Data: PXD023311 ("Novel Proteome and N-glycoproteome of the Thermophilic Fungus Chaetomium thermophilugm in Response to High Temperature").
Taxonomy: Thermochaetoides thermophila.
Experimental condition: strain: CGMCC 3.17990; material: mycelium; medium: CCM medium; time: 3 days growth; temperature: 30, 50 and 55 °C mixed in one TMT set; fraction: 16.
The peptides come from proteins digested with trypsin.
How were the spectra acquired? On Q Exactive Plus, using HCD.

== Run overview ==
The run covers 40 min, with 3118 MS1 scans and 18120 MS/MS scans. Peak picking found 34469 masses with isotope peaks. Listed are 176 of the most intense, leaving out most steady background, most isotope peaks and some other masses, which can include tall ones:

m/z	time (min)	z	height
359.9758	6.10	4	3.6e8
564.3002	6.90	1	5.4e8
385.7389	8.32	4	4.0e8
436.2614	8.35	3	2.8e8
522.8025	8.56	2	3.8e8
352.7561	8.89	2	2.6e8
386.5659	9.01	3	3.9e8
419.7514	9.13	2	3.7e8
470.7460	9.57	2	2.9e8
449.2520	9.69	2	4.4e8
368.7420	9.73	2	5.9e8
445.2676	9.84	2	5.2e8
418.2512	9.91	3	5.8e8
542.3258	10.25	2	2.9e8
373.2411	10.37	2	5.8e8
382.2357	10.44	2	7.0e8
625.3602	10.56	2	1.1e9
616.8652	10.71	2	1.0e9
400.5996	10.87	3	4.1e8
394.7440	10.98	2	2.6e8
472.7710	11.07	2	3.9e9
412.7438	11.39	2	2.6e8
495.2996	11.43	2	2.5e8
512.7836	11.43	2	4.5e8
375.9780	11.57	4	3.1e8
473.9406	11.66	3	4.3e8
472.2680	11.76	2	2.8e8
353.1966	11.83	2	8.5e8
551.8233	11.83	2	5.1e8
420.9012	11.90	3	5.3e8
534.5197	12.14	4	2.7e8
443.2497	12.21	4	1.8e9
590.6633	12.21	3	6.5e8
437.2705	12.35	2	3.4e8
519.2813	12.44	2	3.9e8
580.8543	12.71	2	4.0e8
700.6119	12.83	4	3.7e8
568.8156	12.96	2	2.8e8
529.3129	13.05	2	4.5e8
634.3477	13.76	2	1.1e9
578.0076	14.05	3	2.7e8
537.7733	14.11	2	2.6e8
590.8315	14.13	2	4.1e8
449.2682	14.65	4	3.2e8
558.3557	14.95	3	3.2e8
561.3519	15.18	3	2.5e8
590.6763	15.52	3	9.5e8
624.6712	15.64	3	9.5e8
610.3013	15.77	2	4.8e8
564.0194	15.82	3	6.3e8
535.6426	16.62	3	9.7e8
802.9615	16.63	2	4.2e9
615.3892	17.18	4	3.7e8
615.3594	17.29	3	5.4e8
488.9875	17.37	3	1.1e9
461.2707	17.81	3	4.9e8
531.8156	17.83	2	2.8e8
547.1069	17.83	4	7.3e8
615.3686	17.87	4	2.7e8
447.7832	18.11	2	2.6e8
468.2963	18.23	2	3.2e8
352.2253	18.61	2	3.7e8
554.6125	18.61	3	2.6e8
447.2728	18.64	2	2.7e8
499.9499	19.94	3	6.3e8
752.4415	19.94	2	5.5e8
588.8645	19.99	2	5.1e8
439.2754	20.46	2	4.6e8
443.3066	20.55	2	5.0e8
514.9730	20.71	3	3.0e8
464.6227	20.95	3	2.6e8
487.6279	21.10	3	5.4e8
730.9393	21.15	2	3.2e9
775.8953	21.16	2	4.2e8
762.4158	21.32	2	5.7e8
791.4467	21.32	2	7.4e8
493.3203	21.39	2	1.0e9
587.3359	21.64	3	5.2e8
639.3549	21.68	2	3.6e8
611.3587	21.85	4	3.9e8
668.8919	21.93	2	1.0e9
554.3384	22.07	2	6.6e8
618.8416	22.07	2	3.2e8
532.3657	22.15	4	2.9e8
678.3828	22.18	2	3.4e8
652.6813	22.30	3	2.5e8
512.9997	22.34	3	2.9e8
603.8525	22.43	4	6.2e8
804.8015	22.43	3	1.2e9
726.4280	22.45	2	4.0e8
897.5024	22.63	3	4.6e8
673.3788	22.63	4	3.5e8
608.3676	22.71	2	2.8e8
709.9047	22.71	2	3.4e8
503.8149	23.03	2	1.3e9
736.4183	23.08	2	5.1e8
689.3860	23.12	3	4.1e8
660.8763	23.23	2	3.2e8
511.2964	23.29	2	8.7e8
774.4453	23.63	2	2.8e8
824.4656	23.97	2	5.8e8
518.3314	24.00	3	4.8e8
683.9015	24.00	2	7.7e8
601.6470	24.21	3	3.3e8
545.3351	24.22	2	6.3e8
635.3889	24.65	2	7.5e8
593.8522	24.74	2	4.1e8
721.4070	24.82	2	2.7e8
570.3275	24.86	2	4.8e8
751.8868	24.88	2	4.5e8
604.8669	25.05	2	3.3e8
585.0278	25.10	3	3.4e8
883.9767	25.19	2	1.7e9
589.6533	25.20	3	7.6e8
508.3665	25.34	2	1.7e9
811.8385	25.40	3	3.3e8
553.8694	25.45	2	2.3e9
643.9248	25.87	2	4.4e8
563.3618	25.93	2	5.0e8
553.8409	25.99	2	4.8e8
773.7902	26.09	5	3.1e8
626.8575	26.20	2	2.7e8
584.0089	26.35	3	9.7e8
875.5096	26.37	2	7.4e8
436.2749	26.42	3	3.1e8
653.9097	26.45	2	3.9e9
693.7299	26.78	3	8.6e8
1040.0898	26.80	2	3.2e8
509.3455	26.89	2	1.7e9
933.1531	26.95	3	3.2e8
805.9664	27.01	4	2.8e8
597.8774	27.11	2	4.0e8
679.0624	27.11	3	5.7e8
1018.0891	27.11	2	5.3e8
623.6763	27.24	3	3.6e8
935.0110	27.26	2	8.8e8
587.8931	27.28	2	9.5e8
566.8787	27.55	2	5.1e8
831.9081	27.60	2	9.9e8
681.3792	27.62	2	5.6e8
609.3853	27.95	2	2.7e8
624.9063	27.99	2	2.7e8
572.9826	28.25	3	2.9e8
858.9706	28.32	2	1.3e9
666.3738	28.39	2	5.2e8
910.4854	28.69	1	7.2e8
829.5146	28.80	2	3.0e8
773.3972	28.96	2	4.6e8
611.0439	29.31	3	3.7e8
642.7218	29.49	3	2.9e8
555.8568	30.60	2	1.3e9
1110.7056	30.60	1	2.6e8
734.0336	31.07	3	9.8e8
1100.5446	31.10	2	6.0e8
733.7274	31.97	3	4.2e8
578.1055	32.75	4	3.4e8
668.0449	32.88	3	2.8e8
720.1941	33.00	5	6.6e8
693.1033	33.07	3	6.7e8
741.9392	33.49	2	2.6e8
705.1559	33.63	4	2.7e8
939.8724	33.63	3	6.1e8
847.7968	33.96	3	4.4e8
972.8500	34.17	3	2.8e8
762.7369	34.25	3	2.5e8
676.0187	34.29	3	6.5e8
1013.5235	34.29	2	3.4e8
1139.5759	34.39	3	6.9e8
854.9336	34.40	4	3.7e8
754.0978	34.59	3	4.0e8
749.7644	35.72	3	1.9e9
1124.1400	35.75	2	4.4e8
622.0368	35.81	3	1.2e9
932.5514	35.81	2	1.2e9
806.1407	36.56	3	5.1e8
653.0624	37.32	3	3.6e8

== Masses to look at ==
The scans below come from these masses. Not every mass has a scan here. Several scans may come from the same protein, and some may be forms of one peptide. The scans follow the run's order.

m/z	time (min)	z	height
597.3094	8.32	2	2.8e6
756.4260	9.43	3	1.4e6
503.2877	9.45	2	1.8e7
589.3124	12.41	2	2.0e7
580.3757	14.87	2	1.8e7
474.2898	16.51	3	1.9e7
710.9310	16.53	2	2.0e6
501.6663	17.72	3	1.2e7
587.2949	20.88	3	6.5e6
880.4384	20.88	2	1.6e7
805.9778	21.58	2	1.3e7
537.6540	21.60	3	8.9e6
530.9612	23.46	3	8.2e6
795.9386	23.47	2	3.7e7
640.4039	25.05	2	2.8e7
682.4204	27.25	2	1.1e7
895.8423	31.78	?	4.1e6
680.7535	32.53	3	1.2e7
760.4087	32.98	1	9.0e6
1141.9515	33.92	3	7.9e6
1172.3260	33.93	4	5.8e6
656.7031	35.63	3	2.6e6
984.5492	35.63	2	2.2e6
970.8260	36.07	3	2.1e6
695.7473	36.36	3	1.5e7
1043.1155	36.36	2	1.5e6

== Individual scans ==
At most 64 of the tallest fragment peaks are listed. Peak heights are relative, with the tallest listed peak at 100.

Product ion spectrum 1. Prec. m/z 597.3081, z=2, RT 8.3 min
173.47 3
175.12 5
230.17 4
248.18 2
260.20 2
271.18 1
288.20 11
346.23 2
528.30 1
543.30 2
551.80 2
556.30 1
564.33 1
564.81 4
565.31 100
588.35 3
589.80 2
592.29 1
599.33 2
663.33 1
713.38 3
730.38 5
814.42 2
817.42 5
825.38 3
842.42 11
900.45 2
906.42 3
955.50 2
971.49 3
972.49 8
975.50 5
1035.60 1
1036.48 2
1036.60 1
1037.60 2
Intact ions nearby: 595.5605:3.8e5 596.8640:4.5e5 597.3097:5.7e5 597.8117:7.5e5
ID: [+229.1629]-M[+15.9949]SGAANEIR (0.99)
Marked peaks:
y1: 175.12
cleaved tag: 230.17
y2-NH3: 271.18
y2: 288.20
b4-CH4SO: 528.30
precursor-CH4SO 2+: 565.31
b4: 592.29
b5-CH4SO: 599.33
b5: 663.33
b6-CH4SO: 713.38
y7: 730.38
y8: 817.42
b7-CH4SO: 842.42
b7: 906.42
b8-CH4SO: 955.50

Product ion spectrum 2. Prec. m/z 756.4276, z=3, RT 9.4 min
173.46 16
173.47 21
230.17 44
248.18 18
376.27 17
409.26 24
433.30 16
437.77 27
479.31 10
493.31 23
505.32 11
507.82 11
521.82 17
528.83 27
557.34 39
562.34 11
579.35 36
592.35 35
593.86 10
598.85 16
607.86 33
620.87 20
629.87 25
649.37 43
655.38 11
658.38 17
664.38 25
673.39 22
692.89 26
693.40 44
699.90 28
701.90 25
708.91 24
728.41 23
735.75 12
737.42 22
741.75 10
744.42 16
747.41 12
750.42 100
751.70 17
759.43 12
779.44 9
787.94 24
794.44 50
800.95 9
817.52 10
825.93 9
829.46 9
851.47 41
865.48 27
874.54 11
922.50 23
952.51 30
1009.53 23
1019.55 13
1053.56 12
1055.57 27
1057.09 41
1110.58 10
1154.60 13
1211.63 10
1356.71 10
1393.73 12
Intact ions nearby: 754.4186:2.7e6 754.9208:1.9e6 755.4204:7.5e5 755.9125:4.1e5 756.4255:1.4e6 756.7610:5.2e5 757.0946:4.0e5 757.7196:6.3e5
ID: [+229.1629]-K[+229.1629]TE[+57.0215]PAATTSATTSEK[+229.1629] (0.60) or [+229.1629]-K[+229.1629]TEPAATTSATTSE[+57.0215]K[+229.1629] (0.10) or something unlisted (0.30)
Marked peaks for the first candidate:
cleaved tag: 230.17
y1: 376.27
b3 2+: 437.77
y2: 505.32
b5 2+: 521.82
b6 2+: 557.34
y3: 592.35
b7-H2O 2+: 598.85
b7 2+: 607.86
b8-H2O 2+: 649.37
b8 2+: 658.38
b9-H2O 2+: 692.89
y4: 693.40
b9 2+: 701.90
b10-H2O 2+: 728.41
b10 2+: 737.42
precursor-H2O 3+: 750.42
b11 2+: 787.94
y5: 794.44
b12-H2O 2+: 829.46
y6: 865.48
b3: 874.54
y7: 952.51
y8: 1053.56
y9: 1154.60
y12: 1393.73

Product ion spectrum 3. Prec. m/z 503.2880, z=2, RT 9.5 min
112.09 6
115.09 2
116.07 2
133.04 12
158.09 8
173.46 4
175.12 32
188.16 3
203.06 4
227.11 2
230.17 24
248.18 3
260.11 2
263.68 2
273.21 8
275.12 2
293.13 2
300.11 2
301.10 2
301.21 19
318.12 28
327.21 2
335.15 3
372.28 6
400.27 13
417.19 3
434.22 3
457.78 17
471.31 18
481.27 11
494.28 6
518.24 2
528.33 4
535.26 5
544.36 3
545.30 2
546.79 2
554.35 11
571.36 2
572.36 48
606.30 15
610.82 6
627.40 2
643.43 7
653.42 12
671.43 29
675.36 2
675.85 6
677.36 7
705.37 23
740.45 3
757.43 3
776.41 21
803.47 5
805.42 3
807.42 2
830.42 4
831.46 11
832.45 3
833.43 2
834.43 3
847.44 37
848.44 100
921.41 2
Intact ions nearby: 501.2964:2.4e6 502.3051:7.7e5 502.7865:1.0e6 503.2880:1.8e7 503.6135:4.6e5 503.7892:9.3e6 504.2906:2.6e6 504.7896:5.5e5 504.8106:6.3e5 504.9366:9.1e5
ID: [+229.1629]-AVATVC[+57.0215]R (0.99)
Marked peaks:
immonium R-NH3: 112.09
immonium C(cam): 133.04
y1-NH3: 158.09
y1: 175.12
cleaved tag: 230.17
int VC[+57.0215]: 260.11
a1: 273.21
b1: 301.21
y2-NH3: 318.12
y2: 335.15
a2: 372.28
b2: 400.27
y3-NH3: 417.19
y3: 434.22
b3: 471.31
precursor-H2O 2+: 494.28
y4-NH3: 518.24
y4: 535.26
a4: 544.36
b4-H2O: 554.35
b4: 572.36
y5: 606.30
a5: 643.43
b5-H2O: 653.42
b5: 671.43
y6: 705.37
b6: 831.46

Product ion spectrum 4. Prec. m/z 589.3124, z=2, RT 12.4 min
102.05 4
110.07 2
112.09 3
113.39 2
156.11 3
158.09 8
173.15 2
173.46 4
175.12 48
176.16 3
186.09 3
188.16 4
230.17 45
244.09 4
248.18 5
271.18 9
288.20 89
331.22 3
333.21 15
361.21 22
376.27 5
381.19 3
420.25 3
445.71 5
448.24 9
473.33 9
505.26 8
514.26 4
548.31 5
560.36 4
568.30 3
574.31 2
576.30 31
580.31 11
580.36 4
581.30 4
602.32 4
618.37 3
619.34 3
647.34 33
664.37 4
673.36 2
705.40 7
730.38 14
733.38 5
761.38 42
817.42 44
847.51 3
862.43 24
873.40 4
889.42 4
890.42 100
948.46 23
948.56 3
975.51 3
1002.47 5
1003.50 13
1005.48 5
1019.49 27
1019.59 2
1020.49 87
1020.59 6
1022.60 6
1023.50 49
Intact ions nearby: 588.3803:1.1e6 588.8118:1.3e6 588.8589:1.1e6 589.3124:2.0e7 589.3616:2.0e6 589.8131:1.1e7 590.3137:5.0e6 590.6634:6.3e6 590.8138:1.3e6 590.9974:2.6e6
Compared with scan 1, the neutral mass is about 15.99 Da lighter. Shared peaks include scan 1's y1, y2, y7 and y8. Shifted by that mass: scan 1's b4 to 576.30, b5 to 647.34, b7 to 890.42.
ID: [+229.1629]-MSGAANEIR (0.99)
Marked peaks:
immonium E: 102.05
immonium R-NH3: 112.09
y1-NH3: 158.09
y1: 175.12
int AN: 186.09
cleaved tag: 230.17
int NE: 244.09
y2-NH3: 271.18
y2: 288.20
a1: 333.21
b1: 361.21
a2: 420.25
b2: 448.24
b3: 505.26
y4-NH3: 514.26
a4: 548.31
b4: 576.30
precursor-H2O 2+: 580.31
y5: 602.32
a5: 619.34
b5: 647.34
y6: 673.36
y7: 730.38
a6: 733.38
b6: 761.38
y8: 817.42
a7: 862.43
b7-NH3: 873.40
b7: 890.42
a8: 975.51
b8: 1003.50

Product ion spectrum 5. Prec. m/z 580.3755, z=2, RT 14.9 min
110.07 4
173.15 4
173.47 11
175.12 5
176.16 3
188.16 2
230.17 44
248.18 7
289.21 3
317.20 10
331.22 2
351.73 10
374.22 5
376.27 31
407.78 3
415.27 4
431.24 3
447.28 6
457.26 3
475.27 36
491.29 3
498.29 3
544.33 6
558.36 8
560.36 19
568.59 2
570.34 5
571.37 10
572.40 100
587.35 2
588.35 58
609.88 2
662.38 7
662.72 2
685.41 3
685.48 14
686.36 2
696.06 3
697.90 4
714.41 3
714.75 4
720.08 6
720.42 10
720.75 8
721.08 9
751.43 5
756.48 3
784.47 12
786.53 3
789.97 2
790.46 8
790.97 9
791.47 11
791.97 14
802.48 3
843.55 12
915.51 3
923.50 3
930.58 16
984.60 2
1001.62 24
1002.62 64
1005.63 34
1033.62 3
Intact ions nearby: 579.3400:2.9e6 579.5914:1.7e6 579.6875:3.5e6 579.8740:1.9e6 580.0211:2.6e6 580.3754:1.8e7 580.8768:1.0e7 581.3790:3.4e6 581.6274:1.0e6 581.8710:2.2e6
ID: [+229.1629]-SGTIPVK[+229.1629] (0.99)
Marked peaks:
cleaved tag: 230.17
a1: 289.21
b1: 317.20
b2: 374.22
y1: 376.27
a3: 447.28
b3-H2O: 457.26
b3: 475.27
a4: 560.36
b4-H2O: 570.34
precursor-H2O 2+: 571.37
y3: 572.40
b4: 588.35
b5: 685.41
y4: 685.48
a6: 756.48
b6: 784.47
y5: 786.53
y6: 843.55

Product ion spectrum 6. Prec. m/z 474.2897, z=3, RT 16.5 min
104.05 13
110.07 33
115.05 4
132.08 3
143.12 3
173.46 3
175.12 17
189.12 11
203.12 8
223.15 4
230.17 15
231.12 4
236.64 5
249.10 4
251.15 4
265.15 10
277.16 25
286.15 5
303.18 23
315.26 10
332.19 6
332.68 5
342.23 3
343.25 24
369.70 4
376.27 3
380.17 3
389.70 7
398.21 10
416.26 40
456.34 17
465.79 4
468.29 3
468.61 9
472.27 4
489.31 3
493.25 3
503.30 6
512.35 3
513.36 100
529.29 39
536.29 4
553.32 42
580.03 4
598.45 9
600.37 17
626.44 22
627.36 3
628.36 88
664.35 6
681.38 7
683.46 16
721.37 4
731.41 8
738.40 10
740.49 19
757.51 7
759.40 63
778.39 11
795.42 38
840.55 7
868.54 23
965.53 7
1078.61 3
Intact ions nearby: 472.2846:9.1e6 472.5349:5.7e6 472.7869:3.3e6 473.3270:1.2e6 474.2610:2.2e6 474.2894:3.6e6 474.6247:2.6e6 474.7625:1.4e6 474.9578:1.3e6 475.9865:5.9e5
ID: [+229.1629]-IIGIGGQHIQR (0.99)
Marked peaks:
immonium H: 110.07
int GG: 115.05
y1: 175.12
int HI-CO: 223.15
cleaved tag: 230.17
int HI: 251.15
y4 2+: 277.16
y2-NH3: 286.15
y2: 303.18
a1: 315.26
y5-NH3 2+: 332.68
b1: 343.25
y6 2+: 369.70
int GGQH: 380.17
y7-NH3 2+: 389.70
y7 2+: 398.21
y3: 416.26
b2: 456.34
precursor-H2O 3+: 468.29
precursor-NH3 3+: 468.61
b8 2+: 503.30
b3: 513.36
y4-NH3: 536.29
y4: 553.32
a4: 598.45
b4: 626.44
y5-NH3: 664.35
y5: 681.38
b5: 683.46
y6-NH3: 721.37
y6: 738.40
b6: 740.49
y7-NH3: 778.39
y7: 795.42
a7: 840.55
b7: 868.54
y9: 965.53
y10: 1078.61

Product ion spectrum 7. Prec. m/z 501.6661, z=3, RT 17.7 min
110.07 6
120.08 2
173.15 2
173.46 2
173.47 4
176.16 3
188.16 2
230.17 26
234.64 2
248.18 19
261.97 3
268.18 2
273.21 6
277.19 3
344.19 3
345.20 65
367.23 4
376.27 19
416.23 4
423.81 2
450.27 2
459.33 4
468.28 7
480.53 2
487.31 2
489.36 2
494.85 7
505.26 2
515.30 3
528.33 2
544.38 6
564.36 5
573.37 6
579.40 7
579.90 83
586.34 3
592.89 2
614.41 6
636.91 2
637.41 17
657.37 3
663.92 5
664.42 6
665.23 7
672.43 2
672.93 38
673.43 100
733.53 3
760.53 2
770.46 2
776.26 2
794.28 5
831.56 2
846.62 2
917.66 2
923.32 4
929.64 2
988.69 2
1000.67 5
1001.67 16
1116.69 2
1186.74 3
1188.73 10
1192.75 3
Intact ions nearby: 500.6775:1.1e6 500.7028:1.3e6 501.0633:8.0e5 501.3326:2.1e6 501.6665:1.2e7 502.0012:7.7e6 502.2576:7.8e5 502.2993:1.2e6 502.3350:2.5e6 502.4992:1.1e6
ID: [+229.1629]-DAVAK[+229.1629]AIK[+229.1629] (0.60) or [+229.1629]-DAVAAK[+229.1629]IK[+229.1629] (0.40)
Marked peaks for the first candidate:
cleaved tag: 230.17
b1: 345.20
y1: 376.27
b2: 416.23
y4 2+: 459.33
a3: 487.31
y2: 489.36
y5 2+: 494.85
b3: 515.30
y6 2+: 544.38
b7 2+: 564.36
y7 2+: 579.90
b4: 586.34
y4: 917.66
y5: 988.69

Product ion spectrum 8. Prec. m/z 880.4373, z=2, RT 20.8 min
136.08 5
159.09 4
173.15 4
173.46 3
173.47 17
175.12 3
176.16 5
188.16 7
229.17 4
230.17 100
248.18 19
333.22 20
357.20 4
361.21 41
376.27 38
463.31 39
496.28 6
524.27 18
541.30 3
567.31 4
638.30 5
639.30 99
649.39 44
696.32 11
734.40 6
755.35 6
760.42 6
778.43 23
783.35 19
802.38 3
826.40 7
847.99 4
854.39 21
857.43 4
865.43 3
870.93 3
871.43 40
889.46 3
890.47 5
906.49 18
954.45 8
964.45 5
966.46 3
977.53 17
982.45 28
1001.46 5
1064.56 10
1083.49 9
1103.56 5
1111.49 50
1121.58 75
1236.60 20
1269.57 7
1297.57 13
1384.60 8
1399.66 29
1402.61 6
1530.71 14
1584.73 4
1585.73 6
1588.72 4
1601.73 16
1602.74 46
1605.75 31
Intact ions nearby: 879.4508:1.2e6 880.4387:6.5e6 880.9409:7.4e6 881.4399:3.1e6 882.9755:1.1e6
ID: [+229.1629]-MYDGSAQEWSK[+229.1629] (0.99)
Marked peaks:
immonium Y: 136.08
immonium W: 159.09
cleaved tag: 230.17
a1: 333.22
b1: 361.21
y1: 376.27
y2: 463.31
a2: 496.28
b2: 524.27
b3: 639.30
y3: 649.39
b4: 696.32
a5: 755.35
y4-H2O: 760.42
y4: 778.43
b5: 783.35
a6: 826.40
b6: 854.39
precursor-H2O 2+: 871.43
y5-NH3: 889.46
y5: 906.49
a7: 954.45
y6: 977.53
b7: 982.45
y7: 1064.56
a8: 1083.49
y8-H2O: 1103.56
b8: 1111.49
y8: 1121.58
y9: 1236.60
a9: 1269.57
b9: 1297.57
b10: 1384.60
y10: 1399.66

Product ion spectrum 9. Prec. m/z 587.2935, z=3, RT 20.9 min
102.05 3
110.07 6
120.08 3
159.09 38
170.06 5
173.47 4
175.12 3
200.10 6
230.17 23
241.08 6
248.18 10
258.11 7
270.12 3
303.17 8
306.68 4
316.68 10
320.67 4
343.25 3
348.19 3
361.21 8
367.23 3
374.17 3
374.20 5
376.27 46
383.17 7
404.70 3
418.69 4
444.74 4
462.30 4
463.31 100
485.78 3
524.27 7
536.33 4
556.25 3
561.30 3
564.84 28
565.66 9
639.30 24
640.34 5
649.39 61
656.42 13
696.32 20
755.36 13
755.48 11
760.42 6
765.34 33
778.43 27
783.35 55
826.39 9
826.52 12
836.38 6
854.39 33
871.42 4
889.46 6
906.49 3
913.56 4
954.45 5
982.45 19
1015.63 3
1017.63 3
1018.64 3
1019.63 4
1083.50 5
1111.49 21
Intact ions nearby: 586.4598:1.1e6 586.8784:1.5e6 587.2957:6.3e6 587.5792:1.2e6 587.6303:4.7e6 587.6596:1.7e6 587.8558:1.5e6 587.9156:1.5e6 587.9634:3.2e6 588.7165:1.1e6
Same neutral mass as scan 8, in a different charge state and at about the same time. The peaks in common include that scan's b6, b7, b8, y1, y2, y3, y4 and y5.
ID: [+229.1629]-MYDGSAQEWSK[+229.1629] (0.99)
Marked peaks:
immonium E: 102.05
immonium W: 159.09
int AQ: 200.10
cleaved tag: 230.17
int QE: 258.11
y3-NH3 2+: 316.68
b1: 361.21
y1: 376.27
y5-H2O 2+: 444.74
y2: 463.31
b2: 524.27
b3: 639.30
y3: 649.39
b4: 696.32
a5: 755.36
y4-H2O: 760.42
b5-H2O: 765.34
y4: 778.43
b5: 783.35
a6: 826.39
b6-H2O: 836.38
b6: 854.39
y5-NH3: 889.46
y5: 906.49
a7: 954.45
b7: 982.45
a8: 1083.50
b8: 1111.49

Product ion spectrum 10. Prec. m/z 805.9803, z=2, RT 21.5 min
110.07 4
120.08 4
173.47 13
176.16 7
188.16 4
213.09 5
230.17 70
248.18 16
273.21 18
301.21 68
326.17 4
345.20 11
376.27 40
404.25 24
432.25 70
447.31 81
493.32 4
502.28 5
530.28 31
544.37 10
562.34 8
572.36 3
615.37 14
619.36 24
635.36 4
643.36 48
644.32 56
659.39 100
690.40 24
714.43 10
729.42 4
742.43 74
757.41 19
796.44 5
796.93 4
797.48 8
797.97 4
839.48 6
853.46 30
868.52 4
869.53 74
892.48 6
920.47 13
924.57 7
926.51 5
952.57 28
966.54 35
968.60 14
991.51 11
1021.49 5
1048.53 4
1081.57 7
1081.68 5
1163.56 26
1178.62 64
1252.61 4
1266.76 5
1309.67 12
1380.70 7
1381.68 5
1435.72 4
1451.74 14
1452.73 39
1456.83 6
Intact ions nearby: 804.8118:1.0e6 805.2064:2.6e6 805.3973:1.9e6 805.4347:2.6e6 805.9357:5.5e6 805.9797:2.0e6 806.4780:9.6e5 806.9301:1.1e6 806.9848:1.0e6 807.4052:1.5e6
ID: [+229.1629]-DGQIVPIPGEK[+229.1629] (0.99)
Marked peaks:
cleaved tag: 230.17
b1: 345.20
y1: 376.27
a3: 502.28
b3: 530.28
y3: 562.34
a4: 615.37
b4: 643.36
y4: 659.39
a5: 714.43
b5: 742.43
b6: 839.48
y6: 869.53
a7: 924.57
b7: 952.57
y7: 968.60
y8: 1081.68
y10: 1266.76

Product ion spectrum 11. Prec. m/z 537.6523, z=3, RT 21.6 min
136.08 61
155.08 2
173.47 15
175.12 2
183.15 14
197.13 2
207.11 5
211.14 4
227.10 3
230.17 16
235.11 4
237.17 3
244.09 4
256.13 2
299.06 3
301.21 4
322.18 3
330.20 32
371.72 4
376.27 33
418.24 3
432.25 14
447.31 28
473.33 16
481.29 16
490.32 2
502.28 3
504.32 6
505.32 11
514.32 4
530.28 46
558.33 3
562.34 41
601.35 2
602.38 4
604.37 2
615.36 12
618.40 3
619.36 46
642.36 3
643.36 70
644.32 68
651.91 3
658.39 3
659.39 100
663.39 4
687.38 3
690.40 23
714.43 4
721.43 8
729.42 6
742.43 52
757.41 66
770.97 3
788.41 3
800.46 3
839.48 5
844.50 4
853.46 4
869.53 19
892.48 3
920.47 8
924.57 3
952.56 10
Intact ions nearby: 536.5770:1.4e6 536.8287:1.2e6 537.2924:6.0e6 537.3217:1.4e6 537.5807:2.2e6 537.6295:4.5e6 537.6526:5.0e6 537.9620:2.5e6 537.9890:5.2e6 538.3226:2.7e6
Same neutral mass as scan 10, at another charge and at about the same time. The peaks in common include scan 10's b4, b5, b6, b7, y1, y3, y4 and y6.
ID: [+229.1629]-DGQIVPIPGEK[+229.1629] (0.99)
Marked peaks:
int PG: 155.08
int PI-CO: 183.15
int VP: 197.13
int PI: 211.14
cleaved tag: 230.17
y4 2+: 330.20
y1: 376.27
a3: 502.28
y2: 505.32
b3: 530.28
y3: 562.34
a4: 615.36
y4-NH3: 642.36
b4: 643.36
y4: 659.39
a5: 714.43
b5: 742.43
b6: 839.48
y6: 869.53
a7: 924.57
b7: 952.56

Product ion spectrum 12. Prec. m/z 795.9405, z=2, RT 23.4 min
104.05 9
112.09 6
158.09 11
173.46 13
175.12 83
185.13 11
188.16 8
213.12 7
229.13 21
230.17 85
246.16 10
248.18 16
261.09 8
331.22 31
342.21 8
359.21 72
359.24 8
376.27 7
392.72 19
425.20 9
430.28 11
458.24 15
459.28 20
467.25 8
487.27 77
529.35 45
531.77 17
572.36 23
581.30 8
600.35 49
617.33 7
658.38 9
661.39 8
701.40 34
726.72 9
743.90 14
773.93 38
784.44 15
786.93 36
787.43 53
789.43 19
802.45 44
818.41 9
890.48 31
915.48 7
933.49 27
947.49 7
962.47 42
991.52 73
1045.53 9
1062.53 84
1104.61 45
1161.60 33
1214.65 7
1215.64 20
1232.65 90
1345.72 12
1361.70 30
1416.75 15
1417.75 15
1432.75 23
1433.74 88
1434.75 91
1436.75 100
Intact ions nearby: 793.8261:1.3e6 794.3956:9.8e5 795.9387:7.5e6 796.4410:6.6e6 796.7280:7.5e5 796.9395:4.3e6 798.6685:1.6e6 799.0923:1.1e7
ID: [+229.1629]-EQITTMEVAIAR (0.99)
Marked peaks:
immonium M: 104.05
immonium R-NH3: 112.09
y1-NH3: 158.09
y1: 175.12
int AI: 185.13
y2-NH3: 229.13
cleaved tag: 230.17
y2: 246.16
int ME: 261.09
a1: 331.22
y3-NH3: 342.21
b1: 359.21
y3: 359.24
y4: 430.28
a2: 459.28
b2: 487.27
y5: 529.35
a3: 572.36
b3: 600.35
y6: 658.38
b4: 701.40
b5-H2O: 784.44
precursor-H2O 2+: 786.93
precursor-H2O 2+ M+1: 787.43
y7: 789.43
b5: 802.45
y8: 890.48
b6-H2O: 915.48
b6: 933.49
y9: 991.52
b7: 1062.53
y10: 1104.61
b8: 1161.60
y11-NH3: 1215.64
b10: 1345.72
b11: 1416.75
b11 M+1: 1417.75

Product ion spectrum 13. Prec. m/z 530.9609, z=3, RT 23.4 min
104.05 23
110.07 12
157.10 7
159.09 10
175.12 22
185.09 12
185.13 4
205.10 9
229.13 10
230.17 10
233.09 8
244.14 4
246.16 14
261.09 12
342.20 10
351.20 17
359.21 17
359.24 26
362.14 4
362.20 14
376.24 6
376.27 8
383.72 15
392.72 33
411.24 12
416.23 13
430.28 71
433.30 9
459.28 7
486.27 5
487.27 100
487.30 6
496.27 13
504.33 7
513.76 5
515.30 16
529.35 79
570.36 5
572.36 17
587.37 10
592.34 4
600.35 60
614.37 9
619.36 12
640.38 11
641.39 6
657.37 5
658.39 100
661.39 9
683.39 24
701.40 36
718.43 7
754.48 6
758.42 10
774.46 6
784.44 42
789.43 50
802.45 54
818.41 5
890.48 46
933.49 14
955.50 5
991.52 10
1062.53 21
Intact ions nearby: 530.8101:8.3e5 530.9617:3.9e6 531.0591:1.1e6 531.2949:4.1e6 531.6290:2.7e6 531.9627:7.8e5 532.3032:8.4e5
The same neutral mass as scan 12, at another charge and at about the same time. The peaks in common include that scan's y2, y3, y4, y5, y6, y7, y8 and y9.
ID: [+229.1629]-EQITTMEVAIAR (0.99)
Marked peaks:
immonium M: 104.05
y1: 175.12
int AI: 185.13
int TM-CO: 205.10
y2-NH3: 229.13
cleaved tag: 230.17
int TM: 233.09
y2: 246.16
int ME: 261.09
b1: 359.21
y3: 359.24
int TME: 362.14
y4: 430.28
a2: 459.28
b2: 487.27
y5: 529.35
a3: 572.36
b3: 600.35
y6-H2O: 640.38
y6: 658.39
b4-H2O: 683.39
b4: 701.40
a5: 774.46
b5-H2O: 784.44
y7: 789.43
b5: 802.45
y8: 890.48
b6: 933.49
y9: 991.52
b7: 1062.53

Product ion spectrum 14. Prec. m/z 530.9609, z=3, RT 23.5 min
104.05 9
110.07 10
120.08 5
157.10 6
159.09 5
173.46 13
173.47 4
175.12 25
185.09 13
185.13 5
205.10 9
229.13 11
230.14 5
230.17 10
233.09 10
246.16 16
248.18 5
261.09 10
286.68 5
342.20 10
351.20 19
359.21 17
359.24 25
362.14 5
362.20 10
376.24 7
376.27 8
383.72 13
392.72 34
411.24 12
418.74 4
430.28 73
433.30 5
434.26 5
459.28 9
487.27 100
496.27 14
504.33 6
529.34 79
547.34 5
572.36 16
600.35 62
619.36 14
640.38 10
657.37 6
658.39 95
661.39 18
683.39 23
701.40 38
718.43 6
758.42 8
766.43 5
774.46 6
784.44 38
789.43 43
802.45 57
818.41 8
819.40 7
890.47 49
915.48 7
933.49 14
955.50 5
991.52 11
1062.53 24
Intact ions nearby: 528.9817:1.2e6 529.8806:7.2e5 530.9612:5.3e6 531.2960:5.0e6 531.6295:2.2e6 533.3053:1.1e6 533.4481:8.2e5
The same precursor as scan 13 and at about the same time. The peaks in common include that scan's y2, y3, y4, y5, y6, y7, y8 and y9.
ID: [+229.1629]-EQITTMEVAIAR (0.99)
Marked peaks:
immonium M: 104.05
y1: 175.12
int AI: 185.13
int TM-CO: 205.10
y2-NH3: 229.13
cleaved tag: 230.17
int TM: 233.09
y2: 246.16
int ME: 261.09
b1: 359.21
y3: 359.24
int TME: 362.14
y4: 430.28
a2: 459.28
b2: 487.27
y5: 529.34
a3: 572.36
b3: 600.35
y6-H2O: 640.38
y6: 658.39
b4-H2O: 683.39
b4: 701.40
a5: 774.46
b5-H2O: 784.44
y7: 789.43
b5: 802.45
y8: 890.47
b6-H2O: 915.48
b6: 933.49
y9: 991.52
b7: 1062.53

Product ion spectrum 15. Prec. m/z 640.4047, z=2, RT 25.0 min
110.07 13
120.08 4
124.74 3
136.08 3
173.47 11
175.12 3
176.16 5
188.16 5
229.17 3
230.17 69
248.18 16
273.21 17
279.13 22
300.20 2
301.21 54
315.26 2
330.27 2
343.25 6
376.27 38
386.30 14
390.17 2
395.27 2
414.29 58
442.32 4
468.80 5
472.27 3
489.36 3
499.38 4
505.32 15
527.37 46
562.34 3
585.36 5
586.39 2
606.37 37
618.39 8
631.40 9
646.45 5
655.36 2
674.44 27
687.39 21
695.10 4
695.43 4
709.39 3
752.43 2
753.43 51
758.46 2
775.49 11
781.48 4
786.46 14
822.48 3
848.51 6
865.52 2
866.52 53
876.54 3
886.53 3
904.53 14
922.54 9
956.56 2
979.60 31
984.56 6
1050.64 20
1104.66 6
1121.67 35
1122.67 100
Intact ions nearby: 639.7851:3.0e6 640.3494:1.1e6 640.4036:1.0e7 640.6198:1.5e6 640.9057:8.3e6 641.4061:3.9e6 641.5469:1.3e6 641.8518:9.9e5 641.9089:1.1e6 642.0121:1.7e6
ID: [+229.1629]-AILFTEK[+229.1629] (0.99)
Marked peaks:
immonium F: 120.08
cleaved tag: 230.17
a1: 273.21
b1: 301.21
y1: 376.27
a2: 386.30
b2: 414.29
a3: 499.38
y2: 505.32
b3: 527.37
y3: 606.37
precursor-H2O 2+: 631.40
a4: 646.45
b4: 674.44
y4: 753.43
b5: 775.49
y5-H2O: 848.51
y5: 866.52
a6: 876.54
b6-H2O: 886.53
b6: 904.53
y6: 979.60

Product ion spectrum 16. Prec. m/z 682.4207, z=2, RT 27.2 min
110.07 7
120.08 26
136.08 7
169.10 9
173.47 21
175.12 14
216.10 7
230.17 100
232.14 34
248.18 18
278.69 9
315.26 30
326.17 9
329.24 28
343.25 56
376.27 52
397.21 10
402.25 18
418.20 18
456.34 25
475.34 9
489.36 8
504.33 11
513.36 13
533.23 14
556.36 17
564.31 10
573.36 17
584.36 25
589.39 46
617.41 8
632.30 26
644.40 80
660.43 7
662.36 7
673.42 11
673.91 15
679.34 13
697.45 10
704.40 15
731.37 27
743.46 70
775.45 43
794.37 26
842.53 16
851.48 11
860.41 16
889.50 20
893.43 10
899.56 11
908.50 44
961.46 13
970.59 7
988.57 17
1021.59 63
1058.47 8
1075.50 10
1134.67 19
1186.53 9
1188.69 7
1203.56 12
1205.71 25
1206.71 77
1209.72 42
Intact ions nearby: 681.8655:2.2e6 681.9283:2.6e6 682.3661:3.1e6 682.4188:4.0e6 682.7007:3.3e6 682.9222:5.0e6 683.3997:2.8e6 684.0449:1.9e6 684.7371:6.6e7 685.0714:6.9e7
ID: [+229.1629]-ILGFDNVK[+229.1629] (0.99)
Marked peaks:
immonium F: 120.08
cleaved tag: 230.17
a1: 315.26
b1: 343.25
y1: 376.27
b2: 456.34
y2: 475.34
b3: 513.36
y3: 589.39
b4: 660.43
precursor-H2O 2+: 673.42
precursor-NH3 2+: 673.91
b5: 775.45
y5: 851.48
b6: 889.50
y6: 908.50
b7: 988.57
y7: 1021.59

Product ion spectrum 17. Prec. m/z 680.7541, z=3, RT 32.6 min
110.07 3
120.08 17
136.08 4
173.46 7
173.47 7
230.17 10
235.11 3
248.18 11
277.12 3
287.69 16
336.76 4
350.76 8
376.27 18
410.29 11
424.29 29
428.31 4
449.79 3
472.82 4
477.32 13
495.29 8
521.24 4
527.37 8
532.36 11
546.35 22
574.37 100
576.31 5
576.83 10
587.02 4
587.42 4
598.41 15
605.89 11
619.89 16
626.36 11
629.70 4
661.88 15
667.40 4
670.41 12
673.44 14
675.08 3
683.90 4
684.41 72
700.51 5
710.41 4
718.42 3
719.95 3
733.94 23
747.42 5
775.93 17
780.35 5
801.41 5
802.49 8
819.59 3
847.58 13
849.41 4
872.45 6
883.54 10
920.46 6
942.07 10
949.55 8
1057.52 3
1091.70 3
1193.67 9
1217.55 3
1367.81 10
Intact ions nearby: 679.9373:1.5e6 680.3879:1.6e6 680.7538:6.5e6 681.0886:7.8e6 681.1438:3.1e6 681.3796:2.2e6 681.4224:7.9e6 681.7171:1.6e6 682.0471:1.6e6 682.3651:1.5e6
ID: [+229.1629]-K[+229.1629]LFPFFEVPTK[+229.1629] (0.99)
Marked peaks:
immonium F: 120.08
cleaved tag: 230.17
int FE: 277.12
y3 2+: 287.69
b2 2+: 350.76
y1: 376.27
b3 2+: 424.29
b4 2+: 472.82
y2: 477.32
int PFFE: 521.24
b5 2+: 546.35
y3: 574.37
b1: 587.42
b6 2+: 619.89
y4: 673.44
precursor-NH3 3+: 675.08
b7 2+: 684.41
b2: 700.51
b8 2+: 733.94
y5: 802.49
a3: 819.59
b3: 847.58
y6: 949.55
b5: 1091.70
y8: 1193.67
b7: 1367.81

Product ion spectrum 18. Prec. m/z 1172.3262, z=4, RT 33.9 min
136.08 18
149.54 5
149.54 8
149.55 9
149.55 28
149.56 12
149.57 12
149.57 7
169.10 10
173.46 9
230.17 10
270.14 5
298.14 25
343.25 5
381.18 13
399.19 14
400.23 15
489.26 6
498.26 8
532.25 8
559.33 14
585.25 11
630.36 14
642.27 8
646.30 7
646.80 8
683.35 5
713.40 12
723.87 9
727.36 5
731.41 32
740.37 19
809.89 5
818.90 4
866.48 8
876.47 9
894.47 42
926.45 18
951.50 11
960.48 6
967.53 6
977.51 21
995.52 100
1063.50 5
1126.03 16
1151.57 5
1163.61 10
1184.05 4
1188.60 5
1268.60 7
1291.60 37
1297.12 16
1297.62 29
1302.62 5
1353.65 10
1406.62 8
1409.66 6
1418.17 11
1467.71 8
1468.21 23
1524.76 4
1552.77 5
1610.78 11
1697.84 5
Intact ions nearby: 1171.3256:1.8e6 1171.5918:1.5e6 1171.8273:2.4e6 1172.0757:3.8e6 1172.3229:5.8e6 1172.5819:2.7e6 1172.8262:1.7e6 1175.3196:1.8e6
ID: [+229.1629]-ITDATYTPAETADGLVEIGGLDK[+229.1629]WWDDPMHWGGPEGPAR with an M+3 precursor (0.99)
Marked peaks:
immonium Y: 136.08
int PA: 169.10
cleaved tag: 230.17
int TPA: 270.14
int PAE: 298.14
b1: 343.25
int PEGP: 381.18
int TPAE: 399.19
y4: 400.23
y10 2+: 532.25
b3: 559.33
int PAETAD: 585.25
b4: 630.36
y12 2+: 646.30
y12 2+ M+1: 646.80
y7: 683.35
b5-H2O: 713.40
b5: 731.41
y8: 740.37
a6: 866.48
b6-H2O: 876.47
b6: 894.47
y9: 926.45
a7: 967.53
b7-H2O: 977.51
b7: 995.52
y10: 1063.50
y17 2+: 1126.03
b9: 1163.61
y20 2+: 1268.60
y12: 1291.60
y21 2+: 1297.12
y21 2+ M+1: 1297.62
y22 2+: 1353.65
y13: 1406.62
y23-NH3 2+: 1409.66
y23 2+: 1418.17
y24 2+: 1467.71
y24 2+ M+1: 1468.21
y26 2+: 1552.77

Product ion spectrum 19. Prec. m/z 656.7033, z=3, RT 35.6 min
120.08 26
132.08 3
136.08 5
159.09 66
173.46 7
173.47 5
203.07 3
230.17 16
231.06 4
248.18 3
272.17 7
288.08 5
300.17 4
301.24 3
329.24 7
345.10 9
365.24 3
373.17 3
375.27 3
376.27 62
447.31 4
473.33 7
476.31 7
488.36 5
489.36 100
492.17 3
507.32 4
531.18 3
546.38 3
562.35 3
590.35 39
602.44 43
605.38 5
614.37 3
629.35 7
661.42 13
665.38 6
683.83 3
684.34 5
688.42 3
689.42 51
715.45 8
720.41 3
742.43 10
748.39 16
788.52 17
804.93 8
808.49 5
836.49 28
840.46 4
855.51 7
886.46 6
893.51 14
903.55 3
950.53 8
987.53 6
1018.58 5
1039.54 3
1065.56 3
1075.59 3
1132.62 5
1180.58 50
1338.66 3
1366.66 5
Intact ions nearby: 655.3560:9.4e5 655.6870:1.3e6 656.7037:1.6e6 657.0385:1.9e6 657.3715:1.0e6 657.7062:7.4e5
ID: [+229.1629]-VFNVFGGN[+0.9840]DWLLK[+229.1629] (0.99)
Marked peaks:
immonium F: 120.08
immonium W: 159.09
int N[+0.9840]D-CO: 203.07
cleaved tag: 230.17
int N[+0.9840]D: 231.06
int WL-CO: 272.17
int GN[+0.9840]D: 288.08
int WL: 300.17
a1: 301.24
b1: 329.24
int GGN[+0.9840]D: 345.10
y1: 376.27
b2: 476.31
y2: 489.36
a3: 562.35
b3: 590.35
y3: 602.44
a4: 661.42
b4: 689.42
y4: 788.52
a5: 808.49
b5: 836.49
b6: 893.51
y5: 903.55
b7: 950.53
y6: 1018.58
b8: 1065.56
y7: 1075.59
y8: 1132.62
b9: 1180.58
a10: 1338.66
b10: 1366.66

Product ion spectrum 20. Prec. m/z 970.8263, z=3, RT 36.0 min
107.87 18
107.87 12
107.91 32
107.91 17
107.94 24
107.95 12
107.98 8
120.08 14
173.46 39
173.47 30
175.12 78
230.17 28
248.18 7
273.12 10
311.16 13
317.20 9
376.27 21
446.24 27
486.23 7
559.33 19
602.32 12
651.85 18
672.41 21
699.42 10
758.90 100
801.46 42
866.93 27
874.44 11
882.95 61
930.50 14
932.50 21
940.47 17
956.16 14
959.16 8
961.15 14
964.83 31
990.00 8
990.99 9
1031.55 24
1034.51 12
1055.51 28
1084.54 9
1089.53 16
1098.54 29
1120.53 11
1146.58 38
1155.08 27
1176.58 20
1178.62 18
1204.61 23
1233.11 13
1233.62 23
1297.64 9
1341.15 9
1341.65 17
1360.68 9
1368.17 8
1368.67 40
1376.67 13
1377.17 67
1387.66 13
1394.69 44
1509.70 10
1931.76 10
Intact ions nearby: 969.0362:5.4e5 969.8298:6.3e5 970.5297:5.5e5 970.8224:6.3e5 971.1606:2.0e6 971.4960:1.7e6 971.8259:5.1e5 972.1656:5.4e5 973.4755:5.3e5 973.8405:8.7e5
ID: [+229.1629]-SEILEMVDRVDSEFTSQIVNVDR (0.99)
Marked peaks:
immonium F: 120.08
y1: 175.12
cleaved tag: 230.17
y2-NH3: 273.12
b1: 317.20
b2: 446.24
y4-NH3: 486.23
b3: 559.33
y5: 602.32
b9 2+: 651.85
b4: 672.41
b11 2+: 758.90
b5: 801.46
b13 2+: 866.93
y15-NH3 2+: 874.44
y15 2+: 882.95
y8: 930.50
b6: 932.50
b14 2+: 940.47
precursor-H2O 3+: 964.83
y17 2+: 990.00
b15 2+: 990.99
b16 2+: 1034.51
y18 2+: 1055.51
b17-H2O 2+: 1089.53
b17 2+: 1098.54
b8: 1146.58
b18 2+: 1155.08
y20 2+: 1176.58
y10: 1178.62
b19 2+: 1204.61
y21 2+: 1233.11
y21 2+ M+1: 1233.62
y22 2+: 1297.64
b22 2+: 1368.67
y12-H2O: 1376.67
y12: 1394.69
y13: 1509.70

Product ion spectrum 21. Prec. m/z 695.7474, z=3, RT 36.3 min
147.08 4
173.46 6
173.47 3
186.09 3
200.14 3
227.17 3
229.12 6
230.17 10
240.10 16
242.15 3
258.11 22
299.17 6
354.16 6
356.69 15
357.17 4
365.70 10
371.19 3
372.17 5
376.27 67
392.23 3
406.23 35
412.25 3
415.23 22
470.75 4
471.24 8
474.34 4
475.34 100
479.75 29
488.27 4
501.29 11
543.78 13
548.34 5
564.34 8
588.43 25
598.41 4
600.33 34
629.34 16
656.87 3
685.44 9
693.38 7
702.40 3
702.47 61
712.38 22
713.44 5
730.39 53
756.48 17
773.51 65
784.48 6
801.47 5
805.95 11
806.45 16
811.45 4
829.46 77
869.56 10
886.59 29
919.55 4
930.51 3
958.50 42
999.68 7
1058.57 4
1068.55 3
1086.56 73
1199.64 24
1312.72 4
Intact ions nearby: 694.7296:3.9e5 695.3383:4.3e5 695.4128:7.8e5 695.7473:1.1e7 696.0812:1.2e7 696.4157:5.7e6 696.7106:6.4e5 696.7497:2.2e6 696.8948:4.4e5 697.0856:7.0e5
ID: [+229.1629]-VGDQTVEQLLANLVK[+229.1629] (0.99)
Marked peaks:
int AN: 186.09
int LL: 227.17
int VE: 229.12
cleaved tag: 230.17
int EQ-H2O: 240.10
int QL: 242.15
int EQ: 258.11
int LAN: 299.17
int VEQ: 357.17
int EQL: 371.19
y1: 376.27
int LLAN: 412.25
y2: 475.34
b3: 501.29
y3: 588.43
b4: 629.34
y4-NH3: 685.44
a5: 702.40
y4: 702.47
b5-H2O: 712.38
b5: 730.39
y5-NH3: 756.48
y5: 773.51
a6: 801.47
b6-H2O: 811.45
b6: 829.46
y6-NH3: 869.56
y6: 886.59
a7: 930.51
b7: 958.50
y7: 999.68
a8: 1058.57
b8-H2O: 1068.55
b8: 1086.56
b9: 1199.64
b10: 1312.72

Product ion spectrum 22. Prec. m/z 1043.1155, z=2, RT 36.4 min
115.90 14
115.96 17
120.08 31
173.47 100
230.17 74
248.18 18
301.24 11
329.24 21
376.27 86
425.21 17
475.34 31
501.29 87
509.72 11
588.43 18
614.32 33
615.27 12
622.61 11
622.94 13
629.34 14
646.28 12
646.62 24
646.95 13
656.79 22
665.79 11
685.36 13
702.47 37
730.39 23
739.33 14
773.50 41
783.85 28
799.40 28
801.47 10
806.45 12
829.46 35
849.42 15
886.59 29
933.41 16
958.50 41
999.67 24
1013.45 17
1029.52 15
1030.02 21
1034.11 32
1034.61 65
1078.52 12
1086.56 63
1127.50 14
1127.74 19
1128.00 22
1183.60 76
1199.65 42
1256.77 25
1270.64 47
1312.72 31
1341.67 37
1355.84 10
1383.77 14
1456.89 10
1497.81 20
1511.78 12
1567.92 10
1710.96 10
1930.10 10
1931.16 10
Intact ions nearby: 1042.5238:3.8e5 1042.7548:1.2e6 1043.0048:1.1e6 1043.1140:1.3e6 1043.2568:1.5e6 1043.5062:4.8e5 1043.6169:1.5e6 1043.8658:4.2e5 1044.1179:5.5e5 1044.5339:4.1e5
The same neutral mass as scan 21, at another charge and at about the same time. The peaks in common include scan 21's b10, y1, y2, y3, y4, y5, y6 and y7.
ID: [+229.1629]-VGDQTVEQLLANLVK[+229.1629] (0.99)
Marked peaks:
cleaved tag: 230.17
a1: 301.24
b1: 329.24
y1: 376.27
y2: 475.34
b3: 501.29
y3: 588.43
b4: 629.34
y4: 702.47
b5: 730.39
y5: 773.50
a6: 801.47
b6: 829.46
y6: 886.59
b7: 958.50
y7: 999.67
precursor-H2O 2+: 1034.11
precursor-NH3 2+: 1034.61
b8: 1086.56
y8: 1127.74
b9: 1199.65
y9: 1256.77
b10: 1312.72
y10: 1355.84
b11: 1383.77
y11: 1456.89
b12: 1497.81
y12-NH3: 1567.92

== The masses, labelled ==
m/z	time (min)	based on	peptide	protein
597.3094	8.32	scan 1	[+229.1629]-M[+15.9949]SGAANEIR	1-acyl-sn-glycerol-3-phosphate acyltransferase (G0SHJ0)
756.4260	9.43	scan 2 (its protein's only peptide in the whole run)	[+229.1629]-K[+229.1629]TE[+57.0215]PAATTSATTSEK[+229.1629] (uncertain)	SAP domain-containing protein (G0SH02), if the peptide is right (rests on one peptide)
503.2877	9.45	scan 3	[+229.1629]-AVATVC[+57.0215]R	Large ribosomal subunit protein mL50 (G0S991)
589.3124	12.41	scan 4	[+229.1629]-MSGAANEIR	1-acyl-sn-glycerol-3-phosphate acyltransferase (G0SHJ0)
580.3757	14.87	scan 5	[+229.1629]-SGTIPVK[+229.1629]	1-acyl-sn-glycerol-3-phosphate acyltransferase (G0SHJ0)
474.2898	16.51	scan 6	[+229.1629]-IIGIGGQHIQR	KH RNA-binding domain-containing protein (G0S8E3)
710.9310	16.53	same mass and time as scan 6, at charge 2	[+229.1629]-IIGIGGQHIQR	KH RNA-binding domain-containing protein (G0S8E3)
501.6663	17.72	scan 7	[+229.1629]-DAVAK[+229.1629]AIK[+229.1629] (uncertain)	Large ribosomal subunit protein mL50 (G0S991), if the peptide is right
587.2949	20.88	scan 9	[+229.1629]-MYDGSAQEWSK[+229.1629]	Rhodanese domain-containing protein (G0SFT0)
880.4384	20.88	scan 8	[+229.1629]-MYDGSAQEWSK[+229.1629]	Rhodanese domain-containing protein (G0SFT0)
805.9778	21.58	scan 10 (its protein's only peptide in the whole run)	[+229.1629]-DGQIVPIPGEK[+229.1629]	Uncharacterized protein (G0SA25) (rests on one peptide)
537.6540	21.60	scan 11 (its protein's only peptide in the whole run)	[+229.1629]-DGQIVPIPGEK[+229.1629]	Uncharacterized protein (G0SA25) (rests on one peptide)
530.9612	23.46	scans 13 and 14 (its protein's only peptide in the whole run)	[+229.1629]-EQITTMEVAIAR	Prefoldin subunit 3 (G0S287) (rests on one peptide)
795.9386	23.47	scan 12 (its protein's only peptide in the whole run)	[+229.1629]-EQITTMEVAIAR	Prefoldin subunit 3 (G0S287) (rests on one peptide)
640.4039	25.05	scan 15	[+229.1629]-AILFTEK[+229.1629]	protein disulfide-isomerase (G0SC20)
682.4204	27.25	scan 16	[+229.1629]-ILGFDNVK[+229.1629]	Rhodanese domain-containing protein (G0SFT0)
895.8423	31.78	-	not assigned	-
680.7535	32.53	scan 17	[+229.1629]-K[+229.1629]LFPFFEVPTK[+229.1629]	protein disulfide-isomerase (G0SC20)
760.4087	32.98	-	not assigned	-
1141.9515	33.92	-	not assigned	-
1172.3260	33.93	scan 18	[+229.1629]-ITDATYTPAETADGLVEIGGLDK[+229.1629]WWDDPMHWGGPEGPAR with an M+3 precursor	Large ribosomal subunit protein mL50 (G0S991)
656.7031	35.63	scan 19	[+229.1629]-VFNVFGGN[+0.9840]DWLLK[+229.1629]	Large ribosomal subunit protein mL50 (G0S991)
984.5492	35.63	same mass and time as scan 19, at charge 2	[+229.1629]-VFNVFGGN[+0.9840]DWLLK[+229.1629]	Large ribosomal subunit protein mL50 (G0S991)
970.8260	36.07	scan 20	[+229.1629]-SEILEMVDRVDSEFTSQIVNVDR	KH RNA-binding domain-containing protein (G0S8E3)
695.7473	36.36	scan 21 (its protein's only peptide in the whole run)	[+229.1629]-VGDQTVEQLLANLVK[+229.1629]	Uncharacterized protein (G0S3U6) (rests on one peptide)
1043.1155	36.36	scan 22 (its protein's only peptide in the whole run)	[+229.1629]-VGDQTVEQLLANLVK[+229.1629]	Uncharacterized protein (G0S3U6) (rests on one peptide)

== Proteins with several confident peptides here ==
- Scans 1, 4 and 5: 2 peptides of 1-acyl-sn-glycerol-3-phosphate acyltransferase (CTHT_0070190, G0SHJ0, Chaetomium thermophilum). These scans cover residues 164-172 and 233-239 of its 305 residues.
- Scans 3, 18 and 19: 3 peptides of Large ribosomal subunit protein mL50 (CTHT_0044990, G0S991, Chaetomium thermophilum). These scans cover residues 117-155, 209-221 and 896-902 of its 1139 residues. Scan 7 may belong here too.
- Scans 6 and 20: 2 peptides of KH RNA-binding domain-containing protein (CTHT_0029580, G0S8E3, Chaetomium thermophilum). These scans cover residues 558-568 and 632-654 of its 983 residues.
- Scans 8, 9 and 16: 2 peptides of Rhodanese domain-containing protein (CTHT_0072010, G0SFT0, Chaetomium thermophilum). These scans cover residues 308-326 of its 332 residues.
- Scans 15 and 17: 2 peptides of protein disulfide-isomerase (CTHT_0055600, G0SC20, Chaetomium thermophilum). These scans cover residues 166-172 and 360-370 of its 497 residues.